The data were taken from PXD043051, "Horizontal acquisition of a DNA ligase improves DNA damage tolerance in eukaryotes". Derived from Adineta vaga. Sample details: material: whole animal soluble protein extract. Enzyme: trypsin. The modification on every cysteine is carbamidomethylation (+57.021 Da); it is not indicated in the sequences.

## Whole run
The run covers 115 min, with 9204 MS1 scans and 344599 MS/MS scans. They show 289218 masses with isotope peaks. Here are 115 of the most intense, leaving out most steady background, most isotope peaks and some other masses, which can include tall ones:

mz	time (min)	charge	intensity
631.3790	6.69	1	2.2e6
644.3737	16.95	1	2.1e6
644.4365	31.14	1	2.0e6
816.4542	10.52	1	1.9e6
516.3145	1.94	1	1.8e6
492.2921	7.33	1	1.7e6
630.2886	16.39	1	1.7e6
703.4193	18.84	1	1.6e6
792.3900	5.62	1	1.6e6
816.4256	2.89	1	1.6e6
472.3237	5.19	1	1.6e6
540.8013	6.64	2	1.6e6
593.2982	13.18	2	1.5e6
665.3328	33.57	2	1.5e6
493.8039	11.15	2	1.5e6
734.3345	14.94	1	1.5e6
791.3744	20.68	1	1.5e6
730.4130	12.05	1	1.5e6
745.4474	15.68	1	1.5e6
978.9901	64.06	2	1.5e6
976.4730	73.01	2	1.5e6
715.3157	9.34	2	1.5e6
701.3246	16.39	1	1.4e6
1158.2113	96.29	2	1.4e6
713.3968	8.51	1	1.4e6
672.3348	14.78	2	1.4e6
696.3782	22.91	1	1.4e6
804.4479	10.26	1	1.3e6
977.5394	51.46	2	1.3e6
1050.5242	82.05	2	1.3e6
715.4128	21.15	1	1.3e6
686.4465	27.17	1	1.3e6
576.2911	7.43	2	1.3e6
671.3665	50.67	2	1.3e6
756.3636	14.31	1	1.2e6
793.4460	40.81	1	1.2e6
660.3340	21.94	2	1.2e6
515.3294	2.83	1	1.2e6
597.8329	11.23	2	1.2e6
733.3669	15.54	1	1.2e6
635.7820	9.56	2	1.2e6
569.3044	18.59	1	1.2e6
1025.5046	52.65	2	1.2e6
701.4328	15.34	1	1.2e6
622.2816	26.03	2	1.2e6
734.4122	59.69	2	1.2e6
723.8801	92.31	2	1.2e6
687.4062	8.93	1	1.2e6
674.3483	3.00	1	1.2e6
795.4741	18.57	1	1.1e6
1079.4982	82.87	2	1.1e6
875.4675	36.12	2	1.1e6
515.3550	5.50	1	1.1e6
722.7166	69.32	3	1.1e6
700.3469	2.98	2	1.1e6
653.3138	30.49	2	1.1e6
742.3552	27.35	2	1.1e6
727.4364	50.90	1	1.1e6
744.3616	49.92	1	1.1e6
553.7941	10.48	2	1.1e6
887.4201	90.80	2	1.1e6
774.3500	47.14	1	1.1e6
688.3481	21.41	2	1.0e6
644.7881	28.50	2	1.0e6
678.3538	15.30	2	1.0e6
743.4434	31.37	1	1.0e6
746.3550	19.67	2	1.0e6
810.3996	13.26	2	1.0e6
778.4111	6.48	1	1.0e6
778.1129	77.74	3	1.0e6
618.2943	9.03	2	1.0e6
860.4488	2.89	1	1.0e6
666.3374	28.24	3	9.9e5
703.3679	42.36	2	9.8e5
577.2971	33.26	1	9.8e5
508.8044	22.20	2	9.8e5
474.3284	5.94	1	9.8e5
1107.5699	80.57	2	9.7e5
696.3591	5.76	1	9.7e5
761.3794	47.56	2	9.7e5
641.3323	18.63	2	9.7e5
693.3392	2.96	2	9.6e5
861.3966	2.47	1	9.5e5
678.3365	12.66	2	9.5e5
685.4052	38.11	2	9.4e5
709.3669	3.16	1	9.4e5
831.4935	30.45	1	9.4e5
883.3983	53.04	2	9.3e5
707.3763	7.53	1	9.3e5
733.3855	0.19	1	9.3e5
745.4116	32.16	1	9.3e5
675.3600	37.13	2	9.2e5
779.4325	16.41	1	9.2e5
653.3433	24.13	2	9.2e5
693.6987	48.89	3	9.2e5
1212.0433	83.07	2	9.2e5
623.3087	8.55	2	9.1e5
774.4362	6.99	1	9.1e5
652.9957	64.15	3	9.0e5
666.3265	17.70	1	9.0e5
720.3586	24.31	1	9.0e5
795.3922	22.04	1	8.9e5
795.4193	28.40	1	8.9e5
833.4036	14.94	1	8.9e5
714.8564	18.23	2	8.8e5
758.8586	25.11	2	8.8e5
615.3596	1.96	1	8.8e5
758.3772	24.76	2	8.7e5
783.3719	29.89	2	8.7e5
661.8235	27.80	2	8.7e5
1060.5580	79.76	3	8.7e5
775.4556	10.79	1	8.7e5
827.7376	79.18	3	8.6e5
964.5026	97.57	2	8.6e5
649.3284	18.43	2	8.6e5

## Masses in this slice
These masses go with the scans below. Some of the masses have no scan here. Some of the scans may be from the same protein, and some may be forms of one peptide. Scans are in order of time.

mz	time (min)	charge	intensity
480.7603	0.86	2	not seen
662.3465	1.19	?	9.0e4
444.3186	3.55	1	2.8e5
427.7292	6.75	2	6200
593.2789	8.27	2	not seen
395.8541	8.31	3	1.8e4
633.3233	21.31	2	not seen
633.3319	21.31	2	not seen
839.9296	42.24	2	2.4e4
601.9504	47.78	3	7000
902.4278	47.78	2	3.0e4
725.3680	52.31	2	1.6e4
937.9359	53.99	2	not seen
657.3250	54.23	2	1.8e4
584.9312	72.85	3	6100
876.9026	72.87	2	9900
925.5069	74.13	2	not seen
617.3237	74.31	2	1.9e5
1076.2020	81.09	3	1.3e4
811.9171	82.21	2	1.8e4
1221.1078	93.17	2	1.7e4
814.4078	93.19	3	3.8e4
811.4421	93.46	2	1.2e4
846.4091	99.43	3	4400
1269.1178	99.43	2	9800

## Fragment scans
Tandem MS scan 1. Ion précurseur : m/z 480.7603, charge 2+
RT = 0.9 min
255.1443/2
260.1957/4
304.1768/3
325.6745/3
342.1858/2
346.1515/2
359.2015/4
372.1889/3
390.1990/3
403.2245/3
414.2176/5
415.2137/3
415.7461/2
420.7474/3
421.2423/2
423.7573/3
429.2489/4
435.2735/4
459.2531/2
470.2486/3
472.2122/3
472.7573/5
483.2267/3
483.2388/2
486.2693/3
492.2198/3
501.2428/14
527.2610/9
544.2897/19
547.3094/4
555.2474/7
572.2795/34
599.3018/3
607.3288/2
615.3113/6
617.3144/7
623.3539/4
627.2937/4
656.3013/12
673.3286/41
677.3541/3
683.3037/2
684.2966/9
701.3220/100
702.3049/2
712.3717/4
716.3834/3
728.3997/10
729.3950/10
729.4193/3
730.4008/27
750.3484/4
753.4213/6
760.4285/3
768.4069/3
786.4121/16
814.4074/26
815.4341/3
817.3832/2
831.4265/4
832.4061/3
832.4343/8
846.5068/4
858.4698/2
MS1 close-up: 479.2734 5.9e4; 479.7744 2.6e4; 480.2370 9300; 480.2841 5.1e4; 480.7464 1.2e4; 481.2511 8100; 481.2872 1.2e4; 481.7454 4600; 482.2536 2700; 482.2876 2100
Ranking:
  RQESAELK (0.70)
Peak assignments:
| m/z | ion |
|---|---|
| 260.1957 | y2 |
| 483.2267 | b4-H2O |
| 501.2428 | b4 |
| 547.3094 | y5 |
| 555.2474 | b5-NH3 |
| 572.2795 | b5 |
| 673.3286 | a6 |
| 684.2966 | b6-NH3 |
| 701.3220 | b6 |
| 786.4121 | a7 |
| 814.4074 | b7 |
Looks chimeric with: HALIHQDK [z=2] - y3 390.1990, b4 435.2735, y4 527.2610, y6 753.4213

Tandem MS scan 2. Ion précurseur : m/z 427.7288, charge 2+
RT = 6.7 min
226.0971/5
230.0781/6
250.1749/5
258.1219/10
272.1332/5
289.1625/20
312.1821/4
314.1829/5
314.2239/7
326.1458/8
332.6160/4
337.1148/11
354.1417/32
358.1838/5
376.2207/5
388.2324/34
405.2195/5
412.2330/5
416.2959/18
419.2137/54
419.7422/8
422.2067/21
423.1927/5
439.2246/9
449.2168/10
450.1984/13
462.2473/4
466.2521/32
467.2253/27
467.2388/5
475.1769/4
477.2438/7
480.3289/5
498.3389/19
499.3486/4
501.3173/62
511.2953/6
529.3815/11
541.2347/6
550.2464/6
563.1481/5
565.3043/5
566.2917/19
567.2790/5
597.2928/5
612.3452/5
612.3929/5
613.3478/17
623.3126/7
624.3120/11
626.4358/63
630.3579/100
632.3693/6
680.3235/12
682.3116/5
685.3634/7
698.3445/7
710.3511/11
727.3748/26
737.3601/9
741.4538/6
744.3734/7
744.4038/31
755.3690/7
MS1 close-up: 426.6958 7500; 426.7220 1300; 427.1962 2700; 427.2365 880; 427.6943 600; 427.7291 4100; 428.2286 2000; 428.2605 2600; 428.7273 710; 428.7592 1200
Ranking: no confident match

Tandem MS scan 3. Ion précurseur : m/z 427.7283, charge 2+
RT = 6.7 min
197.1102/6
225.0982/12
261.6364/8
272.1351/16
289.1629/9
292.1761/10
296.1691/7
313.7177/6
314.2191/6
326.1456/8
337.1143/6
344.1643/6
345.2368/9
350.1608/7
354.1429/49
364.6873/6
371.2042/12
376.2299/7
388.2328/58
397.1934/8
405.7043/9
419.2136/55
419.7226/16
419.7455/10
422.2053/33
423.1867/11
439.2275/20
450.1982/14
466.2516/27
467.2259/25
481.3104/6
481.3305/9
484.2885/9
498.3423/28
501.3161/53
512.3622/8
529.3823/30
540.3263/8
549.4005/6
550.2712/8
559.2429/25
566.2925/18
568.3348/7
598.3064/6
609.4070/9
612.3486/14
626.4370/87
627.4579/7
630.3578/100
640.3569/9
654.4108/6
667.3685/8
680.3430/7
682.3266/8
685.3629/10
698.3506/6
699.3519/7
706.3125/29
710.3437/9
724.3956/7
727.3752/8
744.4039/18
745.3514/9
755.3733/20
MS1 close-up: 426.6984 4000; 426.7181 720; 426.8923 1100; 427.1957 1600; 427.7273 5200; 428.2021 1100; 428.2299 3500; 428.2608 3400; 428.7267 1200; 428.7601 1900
Ranking: no reliable match

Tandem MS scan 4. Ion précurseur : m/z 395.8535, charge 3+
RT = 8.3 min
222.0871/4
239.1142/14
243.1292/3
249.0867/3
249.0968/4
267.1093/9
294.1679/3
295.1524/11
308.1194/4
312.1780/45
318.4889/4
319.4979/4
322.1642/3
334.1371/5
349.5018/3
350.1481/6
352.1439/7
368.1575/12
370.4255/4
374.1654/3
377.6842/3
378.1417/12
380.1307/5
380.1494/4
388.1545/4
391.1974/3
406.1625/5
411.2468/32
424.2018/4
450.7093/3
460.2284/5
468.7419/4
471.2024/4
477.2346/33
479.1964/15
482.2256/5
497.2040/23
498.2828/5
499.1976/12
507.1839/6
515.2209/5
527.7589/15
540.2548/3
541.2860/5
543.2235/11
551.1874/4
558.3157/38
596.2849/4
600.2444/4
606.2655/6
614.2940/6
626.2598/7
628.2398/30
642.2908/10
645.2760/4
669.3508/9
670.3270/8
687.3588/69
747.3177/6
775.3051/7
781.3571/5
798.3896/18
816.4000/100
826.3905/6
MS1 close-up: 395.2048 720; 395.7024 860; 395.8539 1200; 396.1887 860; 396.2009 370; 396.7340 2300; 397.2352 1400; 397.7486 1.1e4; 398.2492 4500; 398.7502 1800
Ranking:
  MTHEEFVHR (0.99)
Peak assignments:
| m/z | ion |
|---|---|
| 239.1142 | internal TH |
| 249.0968 | internal HE-H2O |
| 267.1093 | internal HE |
| 294.1679 | y2-H2O |
| 295.1524 | y2-NH3 |
| 312.1780 | y2 |
| 318.4889 | y7 3+ |
| 350.1481 | internal THE-H2O |
| 352.1439 | b3-H2O |
| 368.1575 | internal THE |
| 388.1545 | b6 2+ |
| 406.1625 | internal EEF |
| 411.2468 | y3 |
| 471.2024 | a4 |
| 477.2346 | y7 2+ |
| 499.1976 | b4 |
| 527.7589 | y8 2+ |
| 541.2860 | y4-NH3 |
| 543.2235 | internal HEEF |
| 558.3157 | y4 |
| 600.2444 | a5 |
| 628.2398 | b5 |
| 669.3508 | y5-H2O |
| 670.3270 | y5-NH3 |
| 687.3588 | y5 |
| 747.3177 | a6 |
| 775.3051 | b6 |
| 798.3896 | y6-H2O |
| 816.4000 | y6 |

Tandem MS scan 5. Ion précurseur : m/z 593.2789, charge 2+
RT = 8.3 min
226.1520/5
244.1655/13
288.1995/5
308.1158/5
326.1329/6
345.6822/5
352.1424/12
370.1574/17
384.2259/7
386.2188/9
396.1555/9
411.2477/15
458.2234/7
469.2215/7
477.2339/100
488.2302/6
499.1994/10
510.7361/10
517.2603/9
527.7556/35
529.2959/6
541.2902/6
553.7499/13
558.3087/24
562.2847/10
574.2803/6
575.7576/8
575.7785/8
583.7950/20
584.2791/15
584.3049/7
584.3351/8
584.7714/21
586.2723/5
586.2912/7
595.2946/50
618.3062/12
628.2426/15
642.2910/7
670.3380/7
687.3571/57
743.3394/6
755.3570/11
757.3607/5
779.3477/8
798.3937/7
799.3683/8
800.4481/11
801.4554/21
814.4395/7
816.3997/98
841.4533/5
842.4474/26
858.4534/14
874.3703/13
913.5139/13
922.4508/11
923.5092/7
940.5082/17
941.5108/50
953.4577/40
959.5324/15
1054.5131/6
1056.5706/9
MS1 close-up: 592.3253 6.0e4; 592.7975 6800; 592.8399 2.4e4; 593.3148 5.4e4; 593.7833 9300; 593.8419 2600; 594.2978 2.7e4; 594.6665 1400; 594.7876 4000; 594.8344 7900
The same neutral mass as scan 4, in a different charge state and at about the same time. Shared peaks include that scan's b4, b5, y3, y4, y5, y6, y7 2+ and y8 2+.
Ranking:
  MTHEEFVHR (0.99)
Peak assignments:
| m/z | ion |
|---|---|
| 352.1424 | b3-H2O |
| 370.1574 | b3 |
| 411.2477 | y3 |
| 477.2339 | y7 2+ |
| 499.1994 | b4 |
| 527.7556 | y8 2+ |
| 541.2902 | y4-NH3 |
| 558.3087 | y4 |
| 584.2791 | p-H2O 2+ |
| 584.7714 | p-NH3 2+ |
| 628.2426 | b5 |
| 670.3380 | y5-NH3 |
| 687.3571 | y5 |
| 798.3937 | y6-H2O |
| 799.3683 | y6-NH3 |
| 816.3997 | y6 |
| 874.3703 | b7 |
| 953.4577 | y7 |
| 1054.5131 | y8 |

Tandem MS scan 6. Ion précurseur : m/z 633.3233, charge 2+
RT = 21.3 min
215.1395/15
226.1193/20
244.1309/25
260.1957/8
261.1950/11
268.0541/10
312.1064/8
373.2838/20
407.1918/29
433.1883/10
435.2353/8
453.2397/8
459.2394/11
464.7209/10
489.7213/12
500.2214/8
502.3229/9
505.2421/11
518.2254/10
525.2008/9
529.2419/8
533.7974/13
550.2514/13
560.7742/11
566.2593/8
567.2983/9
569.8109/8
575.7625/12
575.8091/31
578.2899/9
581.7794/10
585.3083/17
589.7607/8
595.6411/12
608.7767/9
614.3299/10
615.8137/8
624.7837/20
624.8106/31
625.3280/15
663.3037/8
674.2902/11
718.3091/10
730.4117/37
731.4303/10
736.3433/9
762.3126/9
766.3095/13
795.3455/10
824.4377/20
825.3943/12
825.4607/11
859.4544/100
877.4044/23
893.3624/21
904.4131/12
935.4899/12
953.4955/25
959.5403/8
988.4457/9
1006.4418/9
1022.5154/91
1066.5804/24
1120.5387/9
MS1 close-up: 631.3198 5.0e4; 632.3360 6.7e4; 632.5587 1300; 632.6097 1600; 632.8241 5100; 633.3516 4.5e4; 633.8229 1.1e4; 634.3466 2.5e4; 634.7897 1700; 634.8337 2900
Ranking:
  DKYENNELLK (0.99)
Peak assignments:
| m/z | ion |
|---|---|
| 226.1193 | b2-H2O |
| 244.1309 | b2 |
| 260.1957 | y2 |
| 373.2838 | y3 |
| 407.1918 | b3 |
| 502.3229 | y4 |
| 518.2254 | b4-H2O |
| 567.2983 | y9-NH3 2+ |
| 575.8091 | y9 2+ |
| 624.8106 | p-NH3 2+ |
| 730.4117 | y6 |
| 859.4544 | y7 |
| 893.3624 | b7 |
| 988.4457 | b8-H2O |
| 1006.4418 | b8 |
| 1022.5154 | y8 |

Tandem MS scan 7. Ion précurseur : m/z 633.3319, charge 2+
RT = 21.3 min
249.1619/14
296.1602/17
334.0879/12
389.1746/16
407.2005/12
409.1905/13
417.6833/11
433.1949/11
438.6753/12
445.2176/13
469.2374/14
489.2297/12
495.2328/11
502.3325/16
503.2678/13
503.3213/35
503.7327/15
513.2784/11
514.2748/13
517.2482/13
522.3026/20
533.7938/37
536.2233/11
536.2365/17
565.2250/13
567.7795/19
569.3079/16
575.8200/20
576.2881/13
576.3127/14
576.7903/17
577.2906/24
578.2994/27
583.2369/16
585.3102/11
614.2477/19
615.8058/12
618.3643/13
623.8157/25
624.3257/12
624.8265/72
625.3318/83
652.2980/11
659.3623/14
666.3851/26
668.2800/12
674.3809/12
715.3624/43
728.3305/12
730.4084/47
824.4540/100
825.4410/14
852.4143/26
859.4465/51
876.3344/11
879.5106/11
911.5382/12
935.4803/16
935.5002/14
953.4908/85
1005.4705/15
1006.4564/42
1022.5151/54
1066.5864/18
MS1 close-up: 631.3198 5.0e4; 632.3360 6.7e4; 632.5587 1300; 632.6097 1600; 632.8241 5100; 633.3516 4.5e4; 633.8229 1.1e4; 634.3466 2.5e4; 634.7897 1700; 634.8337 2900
The same precursor as scan 6 and at about the same time. Shared peaks include that scan's b3, b8, y4, y6, y7, y8 and y9 2+.
Ranking:
  DKYENNELLK (0.90)
Peak assignments:
| m/z | ion |
|---|---|
| 389.1746 | b3-H2O |
| 407.2005 | b3 |
| 438.6753 | b7-NH3 2+ |
| 502.3325 | y4 |
| 503.7327 | b8 2+ |
| 536.2365 | b4 |
| 575.8200 | y9 2+ |
| 624.3257 | p-H2O 2+ |
| 624.8265 | p-NH3 2+ |
| 625.3318 | p-NH3 2+ isotope |
| 730.4084 | y6 |
| 859.4465 | y7 |
| 876.3344 | b7-NH3 |
| 1005.4705 | y8-NH3 |
| 1006.4564 | b8 |
| 1022.5151 | y8 |
Looks chimeric with: EAIEGTYIDKK [z=2] - y4 503.3213, y5 666.3851, y7 824.4540, y9 1066.5864

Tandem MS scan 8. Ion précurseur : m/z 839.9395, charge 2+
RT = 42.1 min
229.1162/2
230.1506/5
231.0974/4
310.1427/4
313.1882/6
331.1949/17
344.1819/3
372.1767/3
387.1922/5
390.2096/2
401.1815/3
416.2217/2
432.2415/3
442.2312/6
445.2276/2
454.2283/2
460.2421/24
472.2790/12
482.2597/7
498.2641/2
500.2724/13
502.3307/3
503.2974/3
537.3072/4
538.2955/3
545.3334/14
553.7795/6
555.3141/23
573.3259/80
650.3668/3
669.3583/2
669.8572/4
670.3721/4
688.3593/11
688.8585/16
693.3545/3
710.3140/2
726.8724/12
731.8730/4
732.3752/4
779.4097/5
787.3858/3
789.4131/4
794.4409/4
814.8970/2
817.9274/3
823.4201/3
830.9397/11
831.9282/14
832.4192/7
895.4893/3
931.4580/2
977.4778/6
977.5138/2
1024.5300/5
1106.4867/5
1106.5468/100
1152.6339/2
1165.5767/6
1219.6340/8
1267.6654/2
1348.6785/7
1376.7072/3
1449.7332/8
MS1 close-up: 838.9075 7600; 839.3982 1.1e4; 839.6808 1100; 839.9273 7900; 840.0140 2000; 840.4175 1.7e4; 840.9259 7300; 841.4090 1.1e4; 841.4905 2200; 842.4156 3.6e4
Ranking:
  TKTEIPTEEFISQR (0.99)
Peak assignments:
| m/z | ion |
|---|---|
| 230.1506 | b2 |
| 231.0974 | internal TE |
| 313.1882 | b3-H2O |
| 331.1949 | b3 |
| 344.1819 | internal TEI |
| 390.2096 | y3 |
| 442.2312 | b4-H2O |
| 460.2421 | b4 |
| 472.2790 | internal KTEI |
| 503.2974 | y4 |
| 545.3334 | a5 |
| 553.7795 | y9 2+ |
| 555.3141 | b5-H2O |
| 573.3259 | b5 |
| 650.3668 | y5 |
| 670.3721 | b6 |
| 688.8585 | b12 2+ |
| 779.4097 | y6 |
| 789.4131 | y13 2+ |
| 830.9397 | p-H2O 2+ |
| 1106.5468 | y9 |
| 1219.6340 | y10 |
| 1348.6785 | y11 |
| 1376.7072 | b12 |
| 1449.7332 | y12 |

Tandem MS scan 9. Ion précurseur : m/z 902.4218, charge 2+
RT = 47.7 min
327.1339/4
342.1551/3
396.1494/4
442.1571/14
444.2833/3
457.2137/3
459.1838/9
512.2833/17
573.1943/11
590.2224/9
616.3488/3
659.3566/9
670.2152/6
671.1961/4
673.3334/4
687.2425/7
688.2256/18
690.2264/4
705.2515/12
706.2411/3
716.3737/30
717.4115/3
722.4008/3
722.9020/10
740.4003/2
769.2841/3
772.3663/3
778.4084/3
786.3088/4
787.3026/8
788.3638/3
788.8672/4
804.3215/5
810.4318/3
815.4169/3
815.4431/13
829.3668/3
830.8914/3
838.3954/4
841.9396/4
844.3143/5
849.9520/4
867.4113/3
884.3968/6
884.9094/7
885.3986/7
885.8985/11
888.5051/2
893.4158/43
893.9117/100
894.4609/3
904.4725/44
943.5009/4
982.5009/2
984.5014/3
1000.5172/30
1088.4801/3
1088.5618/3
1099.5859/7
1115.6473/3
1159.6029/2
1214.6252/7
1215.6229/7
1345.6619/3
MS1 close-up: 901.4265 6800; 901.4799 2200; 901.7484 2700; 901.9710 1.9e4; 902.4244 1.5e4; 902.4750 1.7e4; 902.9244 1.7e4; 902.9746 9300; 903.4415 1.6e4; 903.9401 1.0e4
Ranking: unknown

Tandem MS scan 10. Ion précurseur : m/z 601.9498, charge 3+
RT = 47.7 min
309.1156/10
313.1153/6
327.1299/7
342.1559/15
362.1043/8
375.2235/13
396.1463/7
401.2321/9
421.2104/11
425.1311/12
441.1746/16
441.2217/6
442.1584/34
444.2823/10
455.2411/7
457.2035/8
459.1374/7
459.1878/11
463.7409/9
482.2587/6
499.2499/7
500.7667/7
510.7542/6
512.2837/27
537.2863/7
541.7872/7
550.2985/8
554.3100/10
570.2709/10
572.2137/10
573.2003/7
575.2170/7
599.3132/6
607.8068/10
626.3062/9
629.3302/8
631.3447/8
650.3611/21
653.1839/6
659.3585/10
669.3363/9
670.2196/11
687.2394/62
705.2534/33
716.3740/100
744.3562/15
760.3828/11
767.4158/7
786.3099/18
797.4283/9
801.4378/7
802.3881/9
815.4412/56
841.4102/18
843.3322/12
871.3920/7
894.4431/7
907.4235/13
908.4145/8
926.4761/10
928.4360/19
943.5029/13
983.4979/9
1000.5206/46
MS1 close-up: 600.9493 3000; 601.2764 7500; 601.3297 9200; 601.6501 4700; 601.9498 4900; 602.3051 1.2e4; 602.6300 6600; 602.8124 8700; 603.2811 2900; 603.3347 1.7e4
Ranking: no peptide assigned

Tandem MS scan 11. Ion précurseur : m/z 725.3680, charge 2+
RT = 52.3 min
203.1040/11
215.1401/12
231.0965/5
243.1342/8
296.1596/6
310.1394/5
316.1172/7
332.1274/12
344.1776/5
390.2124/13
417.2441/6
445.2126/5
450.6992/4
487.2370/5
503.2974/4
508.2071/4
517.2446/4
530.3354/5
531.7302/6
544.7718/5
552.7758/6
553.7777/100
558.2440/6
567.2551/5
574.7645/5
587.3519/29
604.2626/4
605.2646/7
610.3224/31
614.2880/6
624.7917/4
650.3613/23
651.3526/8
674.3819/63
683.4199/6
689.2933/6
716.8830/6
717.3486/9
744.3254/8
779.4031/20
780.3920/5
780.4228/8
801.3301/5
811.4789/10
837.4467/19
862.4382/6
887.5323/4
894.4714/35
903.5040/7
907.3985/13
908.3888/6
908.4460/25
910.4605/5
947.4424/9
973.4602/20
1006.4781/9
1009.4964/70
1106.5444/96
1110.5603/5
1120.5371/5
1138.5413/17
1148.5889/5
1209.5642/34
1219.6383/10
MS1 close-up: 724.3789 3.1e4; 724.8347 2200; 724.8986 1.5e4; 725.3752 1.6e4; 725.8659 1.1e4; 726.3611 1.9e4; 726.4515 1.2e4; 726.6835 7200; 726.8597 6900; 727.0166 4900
Against scan 8, this peptide measures about 229.14 Da lighter. The peaks in common include scan 8's y3, y4, y5, y6, y9, y9 2+ and y10. Shifted by that mass: that scan's b4 to 231.0965 (b2 here), b5 to 344.1776 (b3 here).
Ranking:
  TEIPTEEFISQR (0.99)
Peak assignments:
| m/z | ion |
|---|---|
| 203.1040 | a2 |
| 231.0965 | b2 |
| 344.1776 | b3 |
| 390.2124 | y3 |
| 503.2974 | y4 |
| 544.7718 | y9-H2O 2+ |
| 553.7777 | y9 2+ |
| 604.2626 | internal PTEEF |
| 610.3224 | y10 2+ |
| 650.3613 | y5 |
| 717.3486 | internal PTEEFI |
| 779.4031 | y6 |
| 908.4460 | y7 |
| 947.4424 | b8 |
| 1009.4964 | y8 |
| 1106.5444 | y9 |
| 1219.6383 | y10 |
Looks chimeric with: ELAEDGYSGLEIR [z=2] - b2 243.1342, y3 417.2441, b5 558.2440, y5 587.3519, y6 674.3819, y7 837.4467, y8 894.4714, y10 1138.5413

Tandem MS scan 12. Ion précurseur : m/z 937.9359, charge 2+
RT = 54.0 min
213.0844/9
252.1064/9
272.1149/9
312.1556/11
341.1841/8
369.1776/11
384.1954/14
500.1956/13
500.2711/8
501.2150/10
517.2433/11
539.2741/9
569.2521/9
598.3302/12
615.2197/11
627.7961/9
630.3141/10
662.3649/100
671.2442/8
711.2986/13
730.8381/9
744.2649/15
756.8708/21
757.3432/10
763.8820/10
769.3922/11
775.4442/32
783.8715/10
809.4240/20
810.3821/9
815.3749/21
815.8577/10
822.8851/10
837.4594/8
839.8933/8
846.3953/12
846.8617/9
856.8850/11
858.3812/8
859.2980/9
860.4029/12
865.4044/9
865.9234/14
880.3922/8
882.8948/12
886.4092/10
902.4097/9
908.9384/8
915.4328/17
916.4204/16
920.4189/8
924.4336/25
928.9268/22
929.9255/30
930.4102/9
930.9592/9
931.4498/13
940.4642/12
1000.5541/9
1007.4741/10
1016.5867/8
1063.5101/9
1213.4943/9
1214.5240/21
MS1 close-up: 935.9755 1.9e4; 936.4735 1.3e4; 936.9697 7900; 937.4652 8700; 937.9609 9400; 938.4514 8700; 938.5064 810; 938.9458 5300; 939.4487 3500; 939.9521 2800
Ranking:
  SGMSHDEDQLIPNLYR (0.99)
Peak assignments:
| m/z | ion |
|---|---|
| 500.1956 | b5 |
| 615.2197 | b6 |
| 662.3649 | y5 |
| 744.2649 | b7 |
| 756.8708 | y12 2+ |
| 775.4442 | y6 |
| 859.2980 | b8 |
| 865.9234 | y14 2+ |
| 928.9268 | p-H2O 2+ |
| 1016.5867 | y8 |
| 1213.4943 | b11 |

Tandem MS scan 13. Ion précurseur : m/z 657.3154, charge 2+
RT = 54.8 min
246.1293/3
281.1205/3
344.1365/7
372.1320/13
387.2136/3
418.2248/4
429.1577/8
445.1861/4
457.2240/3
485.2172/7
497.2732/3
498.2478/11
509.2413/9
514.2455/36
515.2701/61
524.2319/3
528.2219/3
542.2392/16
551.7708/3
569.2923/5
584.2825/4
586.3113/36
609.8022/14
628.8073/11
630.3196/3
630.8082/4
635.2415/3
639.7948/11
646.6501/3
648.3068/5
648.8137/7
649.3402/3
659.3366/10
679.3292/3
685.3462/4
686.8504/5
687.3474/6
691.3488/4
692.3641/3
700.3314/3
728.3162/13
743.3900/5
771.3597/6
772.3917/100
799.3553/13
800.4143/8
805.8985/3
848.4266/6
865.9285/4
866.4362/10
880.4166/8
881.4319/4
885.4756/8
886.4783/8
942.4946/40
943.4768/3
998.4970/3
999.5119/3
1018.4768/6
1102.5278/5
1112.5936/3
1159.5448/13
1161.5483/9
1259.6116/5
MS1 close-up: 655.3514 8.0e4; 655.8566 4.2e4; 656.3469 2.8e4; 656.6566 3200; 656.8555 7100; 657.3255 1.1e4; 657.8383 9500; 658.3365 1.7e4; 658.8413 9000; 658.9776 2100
Ranking:
  GPGCGIWAPGWR (0.99)
Peak assignments:
| m/z | ion |
|---|---|
| 372.1320 | b4 |
| 418.2248 | y3 |
| 429.1577 | b5 |
| 485.2172 | internal PGCGI |
| 498.2478 | y4-NH3 |
| 514.2455 | a6 |
| 515.2701 | y4 |
| 524.2319 | b6-H2O |
| 542.2392 | b6 |
| 551.7708 | y9 2+ |
| 569.2923 | y5-NH3 |
| 586.3113 | y5 |
| 628.8073 | y11 2+ |
| 648.3068 | p-H2O 2+ |
| 648.8137 | p-NH3 2+ |
| 728.3162 | b7 |
| 771.3597 | a8 |
| 772.3917 | y6 |
| 799.3553 | b8 |
| 885.4756 | y7 |
| 886.4783 | y7 isotope |
| 942.4946 | y8 |
| 1102.5278 | y9 |
| 1159.5448 | y10 |

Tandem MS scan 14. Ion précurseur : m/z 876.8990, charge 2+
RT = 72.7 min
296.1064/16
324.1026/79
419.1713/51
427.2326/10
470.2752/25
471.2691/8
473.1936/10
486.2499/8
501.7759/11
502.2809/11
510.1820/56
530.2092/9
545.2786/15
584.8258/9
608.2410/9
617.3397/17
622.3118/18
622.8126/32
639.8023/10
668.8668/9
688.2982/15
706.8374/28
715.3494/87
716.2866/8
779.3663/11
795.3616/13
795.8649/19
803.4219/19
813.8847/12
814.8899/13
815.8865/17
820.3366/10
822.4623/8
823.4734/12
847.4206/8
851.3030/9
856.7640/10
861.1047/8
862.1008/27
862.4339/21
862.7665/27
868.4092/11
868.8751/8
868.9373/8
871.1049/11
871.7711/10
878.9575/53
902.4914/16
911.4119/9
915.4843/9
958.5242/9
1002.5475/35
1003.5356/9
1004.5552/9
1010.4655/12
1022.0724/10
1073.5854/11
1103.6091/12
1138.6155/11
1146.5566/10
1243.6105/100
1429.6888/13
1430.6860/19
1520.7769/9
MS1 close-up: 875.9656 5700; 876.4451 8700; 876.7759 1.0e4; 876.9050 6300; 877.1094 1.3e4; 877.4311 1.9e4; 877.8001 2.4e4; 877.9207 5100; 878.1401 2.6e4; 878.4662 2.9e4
Ranking:
  YCWPEDVWFHVSK (0.99)
Peak assignments:
| m/z | ion |
|---|---|
| 296.1064 | a2 |
| 324.1026 | b2 |
| 470.2752 | y4 |
| 510.1820 | b3 |
| 617.3397 | y5 |
| 622.3118 | y10 2+ |
| 706.8374 | y11-NH3 2+ |
| 715.3494 | y11 2+ |
| 795.3616 | y12 2+ |
| 795.8649 | y12 2+ isotope |
| 803.4219 | y6 |
| 851.3030 | b6 |
| 902.4914 | y7 |
| 1146.5566 | y9 |
| 1243.6105 | y10 |
| 1429.6888 | y11 |
| 1430.6860 | y11 isotope |

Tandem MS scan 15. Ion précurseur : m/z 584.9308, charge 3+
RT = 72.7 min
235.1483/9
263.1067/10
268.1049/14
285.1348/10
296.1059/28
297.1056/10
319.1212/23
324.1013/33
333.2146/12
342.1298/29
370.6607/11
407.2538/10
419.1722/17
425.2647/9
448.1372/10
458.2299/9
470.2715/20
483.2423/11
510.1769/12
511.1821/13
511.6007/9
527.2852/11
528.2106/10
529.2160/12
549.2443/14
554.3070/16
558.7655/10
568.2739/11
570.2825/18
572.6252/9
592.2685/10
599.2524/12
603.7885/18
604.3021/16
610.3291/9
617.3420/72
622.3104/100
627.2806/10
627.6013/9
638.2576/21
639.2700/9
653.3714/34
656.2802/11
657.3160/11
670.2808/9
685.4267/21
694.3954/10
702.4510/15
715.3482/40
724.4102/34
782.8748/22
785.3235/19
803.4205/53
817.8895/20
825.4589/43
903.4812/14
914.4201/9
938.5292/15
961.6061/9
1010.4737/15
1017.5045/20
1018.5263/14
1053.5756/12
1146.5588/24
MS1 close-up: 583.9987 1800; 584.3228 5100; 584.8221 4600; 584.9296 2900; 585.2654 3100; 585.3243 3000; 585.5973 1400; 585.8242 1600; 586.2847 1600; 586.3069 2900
Same neutral mass as scan 14, at another charge and at about the same time. Recurring here: scan 14's b2, b3, y4, y5, y6, y9, y10 2+ and y11 2+.
Ranking:
  YCWPEDVWFHVSK (0.99)
Peak assignments:
| m/z | ion |
|---|---|
| 296.1059 | a2 |
| 324.1013 | b2 |
| 333.2146 | y3 |
| 342.1298 | internal PED |
| 470.2715 | y4 |
| 510.1769 | b3 |
| 528.2106 | internal WPED |
| 570.2825 | internal VWFH |
| 617.3420 | y5 |
| 622.3104 | y10 2+ |
| 627.2806 | internal PEDVW |
| 715.3482 | y11 2+ |
| 803.4205 | y6 |
| 1017.5045 | y8 |
| 1146.5588 | y9 |

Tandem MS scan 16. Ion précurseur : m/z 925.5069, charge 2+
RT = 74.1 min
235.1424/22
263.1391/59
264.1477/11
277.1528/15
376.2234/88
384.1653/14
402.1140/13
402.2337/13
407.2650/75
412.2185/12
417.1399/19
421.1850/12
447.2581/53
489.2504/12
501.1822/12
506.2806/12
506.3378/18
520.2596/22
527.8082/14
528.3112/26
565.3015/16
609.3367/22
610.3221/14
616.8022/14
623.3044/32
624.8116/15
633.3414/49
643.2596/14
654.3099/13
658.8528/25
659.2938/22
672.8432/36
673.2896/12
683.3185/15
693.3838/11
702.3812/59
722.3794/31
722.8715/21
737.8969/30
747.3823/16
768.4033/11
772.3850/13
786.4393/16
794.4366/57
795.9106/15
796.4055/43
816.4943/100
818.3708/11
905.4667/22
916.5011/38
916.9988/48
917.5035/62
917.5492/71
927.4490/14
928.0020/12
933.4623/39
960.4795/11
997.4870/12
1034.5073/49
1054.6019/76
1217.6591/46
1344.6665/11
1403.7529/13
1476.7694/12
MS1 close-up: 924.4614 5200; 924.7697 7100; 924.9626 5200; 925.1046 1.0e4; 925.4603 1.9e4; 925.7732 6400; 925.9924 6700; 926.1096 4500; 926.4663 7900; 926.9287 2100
Ranking:
  VYLAWYHTPNVVFIK (0.99)
Peak assignments:
| m/z | ion |
|---|---|
| 235.1424 | a2 |
| 263.1391 | b2 |
| 277.1528 | internal YL |
| 376.2234 | b3 |
| 407.2650 | y3 |
| 412.2185 | internal TPNV |
| 421.1850 | internal AWY |
| 447.2581 | b4 |
| 506.3378 | y4 |
| 527.8082 | y9 2+ |
| 609.3367 | y10 2+ |
| 623.3044 | b10 2+ |
| 633.3414 | b5 |
| 672.8432 | b11 2+ |
| 693.3838 | y11-H2O 2+ |
| 702.3812 | y11 2+ |
| 722.3794 | b12 2+ |
| 737.8969 | y12 2+ |
| 768.4033 | a6 |
| 794.4366 | y13 2+ |
| 795.9106 | b13 2+ |
| 796.4055 | b6 |
| 816.4943 | y7 |
| 905.4667 | a7 |
| 916.5011 | p-H2O 2+ |
| 916.9988 | p-NH3 2+ |
| 917.5035 | p-NH3 2+ isotope |
| 917.5492 | y8 |
| 933.4623 | b7 |
| 1034.5073 | b8 |
| 1054.6019 | y9 |
| 1217.6591 | y10 |
| 1344.6665 | b11 |
| 1403.7529 | y11 |

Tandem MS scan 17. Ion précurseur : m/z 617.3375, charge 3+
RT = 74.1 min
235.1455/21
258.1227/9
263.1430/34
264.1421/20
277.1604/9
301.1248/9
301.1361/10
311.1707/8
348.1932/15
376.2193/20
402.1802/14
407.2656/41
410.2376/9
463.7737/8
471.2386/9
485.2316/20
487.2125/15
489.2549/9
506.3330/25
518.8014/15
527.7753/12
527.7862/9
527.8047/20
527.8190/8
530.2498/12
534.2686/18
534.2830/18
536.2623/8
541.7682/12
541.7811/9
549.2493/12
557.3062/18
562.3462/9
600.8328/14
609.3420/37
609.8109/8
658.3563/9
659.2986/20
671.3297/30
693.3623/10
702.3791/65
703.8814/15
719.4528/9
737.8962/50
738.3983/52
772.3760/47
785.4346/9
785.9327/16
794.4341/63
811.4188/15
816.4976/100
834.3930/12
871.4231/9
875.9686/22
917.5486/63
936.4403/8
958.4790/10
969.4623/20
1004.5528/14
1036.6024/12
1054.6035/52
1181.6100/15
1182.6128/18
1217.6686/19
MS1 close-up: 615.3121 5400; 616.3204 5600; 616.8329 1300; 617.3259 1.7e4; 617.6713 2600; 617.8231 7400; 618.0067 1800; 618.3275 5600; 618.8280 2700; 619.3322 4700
The same neutral mass as scan 16, at another charge and at about the same time. The peaks in common include that scan's y8, y9, y9 2+, y10, y10 2+, y11 2+, y12 2+ and y13 2+.
Ranking:
  VYLAWYHTPNVVFIK (0.99)
Peak assignments:
| m/z | ion |
|---|---|
| 235.1455 | a2 |
| 258.1227 | internal AW |
| 263.1430 | b2 |
| 311.1707 | internal PNV |
| 348.1932 | internal YLA |
| 376.2193 | b3 |
| 402.1802 | internal YHT |
| 407.2656 | y3 |
| 410.2376 | internal PNVV |
| 487.2125 | internal WYH |
| 506.3330 | y4 |
| 518.8014 | y9-H2O 2+ |
| 527.8047 | y9 2+ |
| 534.2686 | internal YLAW |
| 557.3062 | internal PNVVF |
| 600.8328 | y10-NH3 2+ |
| 609.3420 | y10 2+ |
| 693.3623 | y11-H2O 2+ |
| 702.3791 | y11 2+ |
| 719.4528 | y6 |
| 737.8962 | y12 2+ |
| 738.3983 | y12 2+ isotope |
| 785.4346 | y13-H2O 2+ |
| 785.9327 | y13-NH3 2+ |
| 794.4341 | y13 2+ |
| 816.4976 | y7 |
| 875.9686 | y14 2+ |
| 917.5486 | y8 |
| 1036.6024 | y9-H2O |
| 1054.6035 | y9 |
| 1217.6686 | y10 |

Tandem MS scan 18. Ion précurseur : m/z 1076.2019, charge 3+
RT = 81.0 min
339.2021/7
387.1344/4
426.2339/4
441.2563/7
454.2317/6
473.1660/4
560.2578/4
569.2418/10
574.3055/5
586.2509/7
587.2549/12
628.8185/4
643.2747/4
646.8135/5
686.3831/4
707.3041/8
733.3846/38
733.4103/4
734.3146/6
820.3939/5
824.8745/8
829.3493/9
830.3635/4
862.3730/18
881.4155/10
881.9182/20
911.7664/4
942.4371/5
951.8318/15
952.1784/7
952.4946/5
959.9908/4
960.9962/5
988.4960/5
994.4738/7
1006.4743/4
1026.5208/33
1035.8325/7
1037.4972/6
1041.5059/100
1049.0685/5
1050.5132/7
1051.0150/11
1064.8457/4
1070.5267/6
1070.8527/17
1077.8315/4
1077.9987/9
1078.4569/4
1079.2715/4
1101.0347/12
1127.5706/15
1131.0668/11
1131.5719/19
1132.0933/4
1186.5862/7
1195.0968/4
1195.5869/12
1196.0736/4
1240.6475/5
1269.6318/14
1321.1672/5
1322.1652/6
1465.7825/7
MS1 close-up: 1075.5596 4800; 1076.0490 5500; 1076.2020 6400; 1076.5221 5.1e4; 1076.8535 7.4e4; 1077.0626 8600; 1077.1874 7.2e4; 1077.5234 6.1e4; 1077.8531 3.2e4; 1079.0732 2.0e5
Ranking:
  DMEPLGWIHTQPNELPQLTPQDITTH(+15.99)AK (0.30)
Peak assignments:
| m/z | ion |
|---|---|
| 339.2021 | internal LPQ |
| 454.2317 | internal PNEL |
| 473.1660 | b4 |
| 586.2509 | b5 |
| 643.2747 | b6 |
| 686.3831 | y6 |
| 733.3846 | y13 2+ |
| 824.8745 | b14 2+ |
| 829.3493 | b7 |
| 881.4155 | b15 2+ |
| 881.9182 | b15 2+ isotope |
| 942.4371 | b8 |
| 959.9908 | y17 2+ |
| 1026.5208 | y9 |
| 1041.5059 | b18-H2O 2+ |
| 1050.5132 | b18 2+ |
| 1051.0150 | b18 2+ isotope |
| 1070.5267 | p-NH3 3+ |
| 1070.8527 | p-NH3 3+ isotope |
| 1101.0347 | b19 2+ |
| 1127.5706 | y10 |
| 1240.6475 | y11 |
| 1321.1672 | y23 2+ |

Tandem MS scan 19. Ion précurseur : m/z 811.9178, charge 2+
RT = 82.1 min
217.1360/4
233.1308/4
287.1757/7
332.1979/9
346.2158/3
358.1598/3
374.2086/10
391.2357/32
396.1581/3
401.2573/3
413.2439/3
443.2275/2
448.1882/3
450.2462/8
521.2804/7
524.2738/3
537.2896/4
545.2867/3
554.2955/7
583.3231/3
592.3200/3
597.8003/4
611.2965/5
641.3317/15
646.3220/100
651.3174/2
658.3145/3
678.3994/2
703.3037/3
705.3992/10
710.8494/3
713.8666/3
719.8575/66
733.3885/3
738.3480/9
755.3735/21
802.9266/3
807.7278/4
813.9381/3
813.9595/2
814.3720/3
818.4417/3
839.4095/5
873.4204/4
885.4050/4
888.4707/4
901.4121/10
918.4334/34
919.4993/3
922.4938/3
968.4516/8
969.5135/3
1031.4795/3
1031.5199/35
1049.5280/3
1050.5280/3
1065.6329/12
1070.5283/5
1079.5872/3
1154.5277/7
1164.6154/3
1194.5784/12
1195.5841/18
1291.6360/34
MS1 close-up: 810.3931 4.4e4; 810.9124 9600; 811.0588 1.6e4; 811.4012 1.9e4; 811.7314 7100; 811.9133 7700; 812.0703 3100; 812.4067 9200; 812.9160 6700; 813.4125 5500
Ranking:
  IAFPYLYNSYPFK (0.99)
Peak assignments:
| m/z | ion |
|---|---|
| 332.1979 | b3 |
| 374.2086 | y3-NH3 |
| 391.2357 | y3 |
| 521.2804 | internal FPYL |
| 554.2955 | y4 |
| 592.3200 | b5 |
| 597.8003 | y9 2+ |
| 641.3317 | y5 |
| 646.3220 | y10 2+ |
| 651.3174 | internal PYLYN |
| 705.3992 | b6 |
| 710.8494 | y11-H2O 2+ |
| 719.8575 | y11 2+ |
| 738.3480 | y6-NH3 |
| 755.3735 | y6 |
| 901.4121 | y7-NH3 |
| 918.4334 | y7 |
| 1031.5199 | y8 |
| 1194.5784 | y9 |
| 1291.6360 | y10 |

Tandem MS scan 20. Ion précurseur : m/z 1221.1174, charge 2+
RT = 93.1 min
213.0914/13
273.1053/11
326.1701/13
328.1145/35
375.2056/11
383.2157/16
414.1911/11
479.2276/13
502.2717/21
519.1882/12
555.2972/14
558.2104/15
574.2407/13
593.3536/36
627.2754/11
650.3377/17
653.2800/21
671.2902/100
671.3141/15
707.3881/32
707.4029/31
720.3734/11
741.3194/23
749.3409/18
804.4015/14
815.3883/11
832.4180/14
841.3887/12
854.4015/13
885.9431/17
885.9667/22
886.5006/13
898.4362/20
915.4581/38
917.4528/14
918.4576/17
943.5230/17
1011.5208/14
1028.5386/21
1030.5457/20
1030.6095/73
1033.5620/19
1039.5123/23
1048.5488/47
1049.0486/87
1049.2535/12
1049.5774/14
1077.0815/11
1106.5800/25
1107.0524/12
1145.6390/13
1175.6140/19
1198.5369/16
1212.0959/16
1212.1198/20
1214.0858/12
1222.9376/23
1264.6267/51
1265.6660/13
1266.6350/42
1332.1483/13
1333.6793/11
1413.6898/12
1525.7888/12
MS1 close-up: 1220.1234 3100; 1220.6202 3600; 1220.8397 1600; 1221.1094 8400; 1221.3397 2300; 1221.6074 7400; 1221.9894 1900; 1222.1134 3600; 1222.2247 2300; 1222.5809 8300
Ranking:
  TEDPDLPAFYFDPLINPIAHR (0.90)
Peak assignments:
| m/z | ion |
|---|---|
| 326.1701 | internal PDL |
| 328.1145 | b3-H2O |
| 383.2157 | y3 |
| 479.2276 | internal PAFY |
| 558.2104 | b5 |
| 593.3536 | y5 |
| 653.2800 | b6-H2O |
| 671.2902 | b6 |
| 707.3881 | y6 |
| 741.3194 | internal PAFYFD |
| 885.9667 | y15 2+ |
| 1030.6095 | y9 |
| 1048.5488 | y18 2+ |
| 1049.0486 | y18 2+ isotope |
| 1145.6390 | y10 |
| 1212.0959 | p-H2O 2+ |

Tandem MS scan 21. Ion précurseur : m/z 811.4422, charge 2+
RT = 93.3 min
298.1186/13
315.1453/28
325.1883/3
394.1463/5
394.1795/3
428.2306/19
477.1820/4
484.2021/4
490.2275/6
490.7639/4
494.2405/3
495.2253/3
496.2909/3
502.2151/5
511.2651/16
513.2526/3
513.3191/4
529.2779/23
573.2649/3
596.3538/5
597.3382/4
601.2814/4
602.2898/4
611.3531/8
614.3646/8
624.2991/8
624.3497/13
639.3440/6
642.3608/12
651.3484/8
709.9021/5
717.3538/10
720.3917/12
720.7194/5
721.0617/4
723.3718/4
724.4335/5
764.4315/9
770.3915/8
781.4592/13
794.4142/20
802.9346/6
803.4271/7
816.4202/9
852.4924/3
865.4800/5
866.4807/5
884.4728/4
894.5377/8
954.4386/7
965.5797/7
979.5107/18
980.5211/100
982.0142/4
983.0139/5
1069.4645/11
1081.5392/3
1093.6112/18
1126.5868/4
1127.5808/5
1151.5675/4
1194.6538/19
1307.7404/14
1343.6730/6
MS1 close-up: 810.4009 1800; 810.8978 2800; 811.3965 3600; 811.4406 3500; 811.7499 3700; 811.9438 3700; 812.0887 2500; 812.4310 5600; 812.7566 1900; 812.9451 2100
Ranking:
  WQLTLPIMSTLYR (0.99)
Peak assignments:
| m/z | ion |
|---|---|
| 298.1186 | b2-NH3 |
| 315.1453 | b2 |
| 428.2306 | b3 |
| 490.7639 | y8 2+ |
| 511.2651 | b4-H2O |
| 529.2779 | b4 |
| 614.3646 | a5 |
| 624.3497 | b5-H2O |
| 639.3440 | y5 |
| 642.3608 | b5 |
| 709.9021 | y12-NH3 2+ |
| 770.3915 | y6 |
| 802.9346 | p-NH3 2+ |
| 852.4924 | b7 |
| 980.5211 | y8 |
| 1093.6112 | y9 |
| 1194.6538 | y10 |
| 1307.7404 | y11 |
Looks chimeric with: MFDTFNTLFDTLR [z=2] - b3 394.1463, y5 651.3484, y6 764.4315, y7 865.4800, y9 1126.5868

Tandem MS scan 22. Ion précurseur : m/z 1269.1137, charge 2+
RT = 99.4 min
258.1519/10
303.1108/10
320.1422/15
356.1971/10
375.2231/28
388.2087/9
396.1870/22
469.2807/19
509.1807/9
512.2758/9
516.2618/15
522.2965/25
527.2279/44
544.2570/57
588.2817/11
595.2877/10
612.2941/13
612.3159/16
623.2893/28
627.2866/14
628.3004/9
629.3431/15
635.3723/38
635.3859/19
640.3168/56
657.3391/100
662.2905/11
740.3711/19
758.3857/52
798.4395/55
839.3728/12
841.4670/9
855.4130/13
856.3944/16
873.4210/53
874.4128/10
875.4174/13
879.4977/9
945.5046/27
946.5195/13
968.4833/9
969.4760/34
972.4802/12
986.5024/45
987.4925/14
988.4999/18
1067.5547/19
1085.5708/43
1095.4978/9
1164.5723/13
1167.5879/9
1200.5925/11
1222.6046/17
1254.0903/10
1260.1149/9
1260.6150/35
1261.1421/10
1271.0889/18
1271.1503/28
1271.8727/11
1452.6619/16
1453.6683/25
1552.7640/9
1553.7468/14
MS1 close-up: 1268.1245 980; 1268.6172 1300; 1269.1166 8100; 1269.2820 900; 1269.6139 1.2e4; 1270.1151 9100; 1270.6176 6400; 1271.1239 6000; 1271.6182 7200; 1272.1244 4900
Ranking:
  MGNQLLTDLVDDNYFYLFDLK (0.99)
Peak assignments:
| m/z | ion |
|---|---|
| 303.1108 | b3 |
| 375.2231 | y3 |
| 516.2618 | a5 |
| 522.2965 | y4 |
| 527.2279 | b5-NH3 |
| 544.2570 | b5 |
| 629.3431 | a6 |
| 635.3723 | y5 |
| 640.3168 | b6-NH3 |
| 657.3391 | b6 |
| 740.3711 | b7-H2O |
| 758.3857 | b7 |
| 798.4395 | y6 |
| 855.4130 | b8-H2O |
| 856.3944 | b8-NH3 |
| 873.4210 | b8 |
| 945.5046 | y7 |
| 968.4833 | b9-H2O |
| 969.4760 | b9-NH3 |
| 986.5024 | b9 |
| 988.4999 | y16-H2O 2+ |
| 1067.5547 | b10-H2O |
| 1085.5708 | b10 |
| 1200.5925 | b11 |
| 1222.6046 | y9 |
| 1260.1149 | p-H2O 2+ |
| 1260.6150 | p-NH3 2+ |
| 1452.6619 | y11 |
| 1453.6683 | y11 isotope |

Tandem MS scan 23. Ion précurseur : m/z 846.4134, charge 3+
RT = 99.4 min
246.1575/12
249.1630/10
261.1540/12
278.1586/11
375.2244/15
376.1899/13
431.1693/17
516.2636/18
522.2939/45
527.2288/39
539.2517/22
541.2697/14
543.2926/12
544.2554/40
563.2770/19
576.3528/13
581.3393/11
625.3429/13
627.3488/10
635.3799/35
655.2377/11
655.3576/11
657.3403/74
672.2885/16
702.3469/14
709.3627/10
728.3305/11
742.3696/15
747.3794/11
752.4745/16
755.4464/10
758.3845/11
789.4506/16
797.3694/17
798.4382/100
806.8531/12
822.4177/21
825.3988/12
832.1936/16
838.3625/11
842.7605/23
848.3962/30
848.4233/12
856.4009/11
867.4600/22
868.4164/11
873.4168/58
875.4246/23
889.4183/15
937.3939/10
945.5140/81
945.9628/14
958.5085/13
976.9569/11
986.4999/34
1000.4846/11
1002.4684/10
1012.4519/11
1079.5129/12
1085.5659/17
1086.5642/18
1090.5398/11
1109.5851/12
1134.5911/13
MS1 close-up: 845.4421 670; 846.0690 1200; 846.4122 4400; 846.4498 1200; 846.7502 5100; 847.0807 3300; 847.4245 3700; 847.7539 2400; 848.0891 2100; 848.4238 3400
The same neutral mass as scan 22, at another charge and at about the same time. The peaks in common include that scan's b8, b9, b10, y3, y4, y5, y6 and y7.
Ranking:
  MGNQLLTDLVDDNYFYLFDLK (0.99)
Peak assignments:
| m/z | ion |
|---|---|
| 375.2244 | y3 |
| 376.1899 | internal LFD |
| 431.1693 | b4 |
| 516.2636 | a5 |
| 522.2939 | y4 |
| 527.2288 | b5-NH3 |
| 539.2517 | internal YLFD |
| 544.2554 | b5 |
| 635.3799 | y5 |
| 657.3403 | b6 |
| 758.3845 | b7 |
| 798.4382 | y6 |
| 873.4168 | b8 |
| 945.5140 | y7 |
| 958.5085 | a9 |
| 986.4999 | b9 |
| 1085.5659 | b10 |
| 1086.5642 | b10 isotope |

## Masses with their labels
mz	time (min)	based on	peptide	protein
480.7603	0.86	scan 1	RQESAELK (uncertain)	Coiled-coil domain-containing protein 25 (A0A814M4N3), if the peptide is right
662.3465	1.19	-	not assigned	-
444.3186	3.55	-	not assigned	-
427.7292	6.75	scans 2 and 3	not assigned	-
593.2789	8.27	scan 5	MTHEEFVHR	a variant or close relative of Pre-mRNA-processing-splicing factor 8 (A0A819V8F3)
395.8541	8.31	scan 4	MTHEEFVHR	a variant or close relative of Pre-mRNA-processing-splicing factor 8 (A0A819V8F3)
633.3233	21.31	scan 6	DKYENNELLK	Coiled-coil domain-containing protein 25 (A0A814M4N3)
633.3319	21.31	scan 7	DKYENNELLK	Coiled-coil domain-containing protein 25 (A0A814M4N3)
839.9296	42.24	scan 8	TKTEIPTEEFISQR	Coiled-coil domain-containing protein 25 (A0A814M4N3)
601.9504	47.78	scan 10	not assigned	-
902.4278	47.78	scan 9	not assigned	-
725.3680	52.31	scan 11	TEIPTEEFISQR	Coiled-coil domain-containing protein 25 (A0A814M4N3)
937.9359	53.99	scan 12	SGMSHDEDQLIPNLYR	a variant or close relative of Pre-mRNA-processing-splicing factor 8 (A0A819V8F3)
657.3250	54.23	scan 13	GPGCGIWAPGWR	a variant or close relative of Pre-mRNA-processing-splicing factor 8 (A0A819V8F3)
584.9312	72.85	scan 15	YCWPEDVWFHVSK	Coiled-coil domain-containing protein 25 (A0A814M4N3)
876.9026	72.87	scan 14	YCWPEDVWFHVSK	Coiled-coil domain-containing protein 25 (A0A814M4N3)
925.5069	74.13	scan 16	VYLAWYHTPNVVFIK	Pre-mRNA-processing-splicing factor 8 (A0A819V8F3)
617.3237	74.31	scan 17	VYLAWYHTPNVVFIK	Pre-mRNA-processing-splicing factor 8 (A0A819V8F3)
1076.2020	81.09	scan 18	DMEPLGWIHTQPNELPQLTPQDITTH(+15.99)AK (only a guess)	a variant or close relative of Pre-mRNA-processing-splicing factor 8 (A0A819V8F3), if the peptide is right
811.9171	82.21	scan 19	IAFPYLYNSYPFK	Pre-mRNA-processing-splicing factor 8 (A0A819V8F3)
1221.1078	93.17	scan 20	TEDPDLPAFYFDPLINPIAHR	Pre-mRNA-processing-splicing factor 8 (A0A819V8F3)
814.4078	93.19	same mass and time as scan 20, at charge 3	TEDPDLPAFYFDPLINPIAHR	Pre-mRNA-processing-splicing factor 8 (A0A819V8F3)
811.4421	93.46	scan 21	WQLTLPIMSTLYR	a variant or close relative of Pre-mRNA-processing-splicing factor 8 (A0A819V8F3)
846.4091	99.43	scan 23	MGNQLLTDLVDDNYFYLFDLK	Pre-mRNA-processing-splicing factor 8 (A0A819V8F3)
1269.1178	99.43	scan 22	MGNQLLTDLVDDNYFYLFDLK	Pre-mRNA-processing-splicing factor 8 (A0A819V8F3)

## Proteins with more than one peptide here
- Scans 4, 5, 12, 13, 16, 17, 19, 20, 21, 22 and 23: 8 peptides of Pre-mRNA-processing-splicing factor 8 (KXQ929_LOCUS34769, A0A819V8F3, Adineta steineri) or of its close relatives. Scan 18 may belong here too.
- Scans 6, 7, 8, 11, 14 and 15: 4 peptides of Coiled-coil domain-containing protein 25 (XAT740_LOCUS17008, A0A814M4N3, Adineta ricciae). These scans cover residues 21-43 and 135-148 of its 756 residues. Scan 1 may belong here too.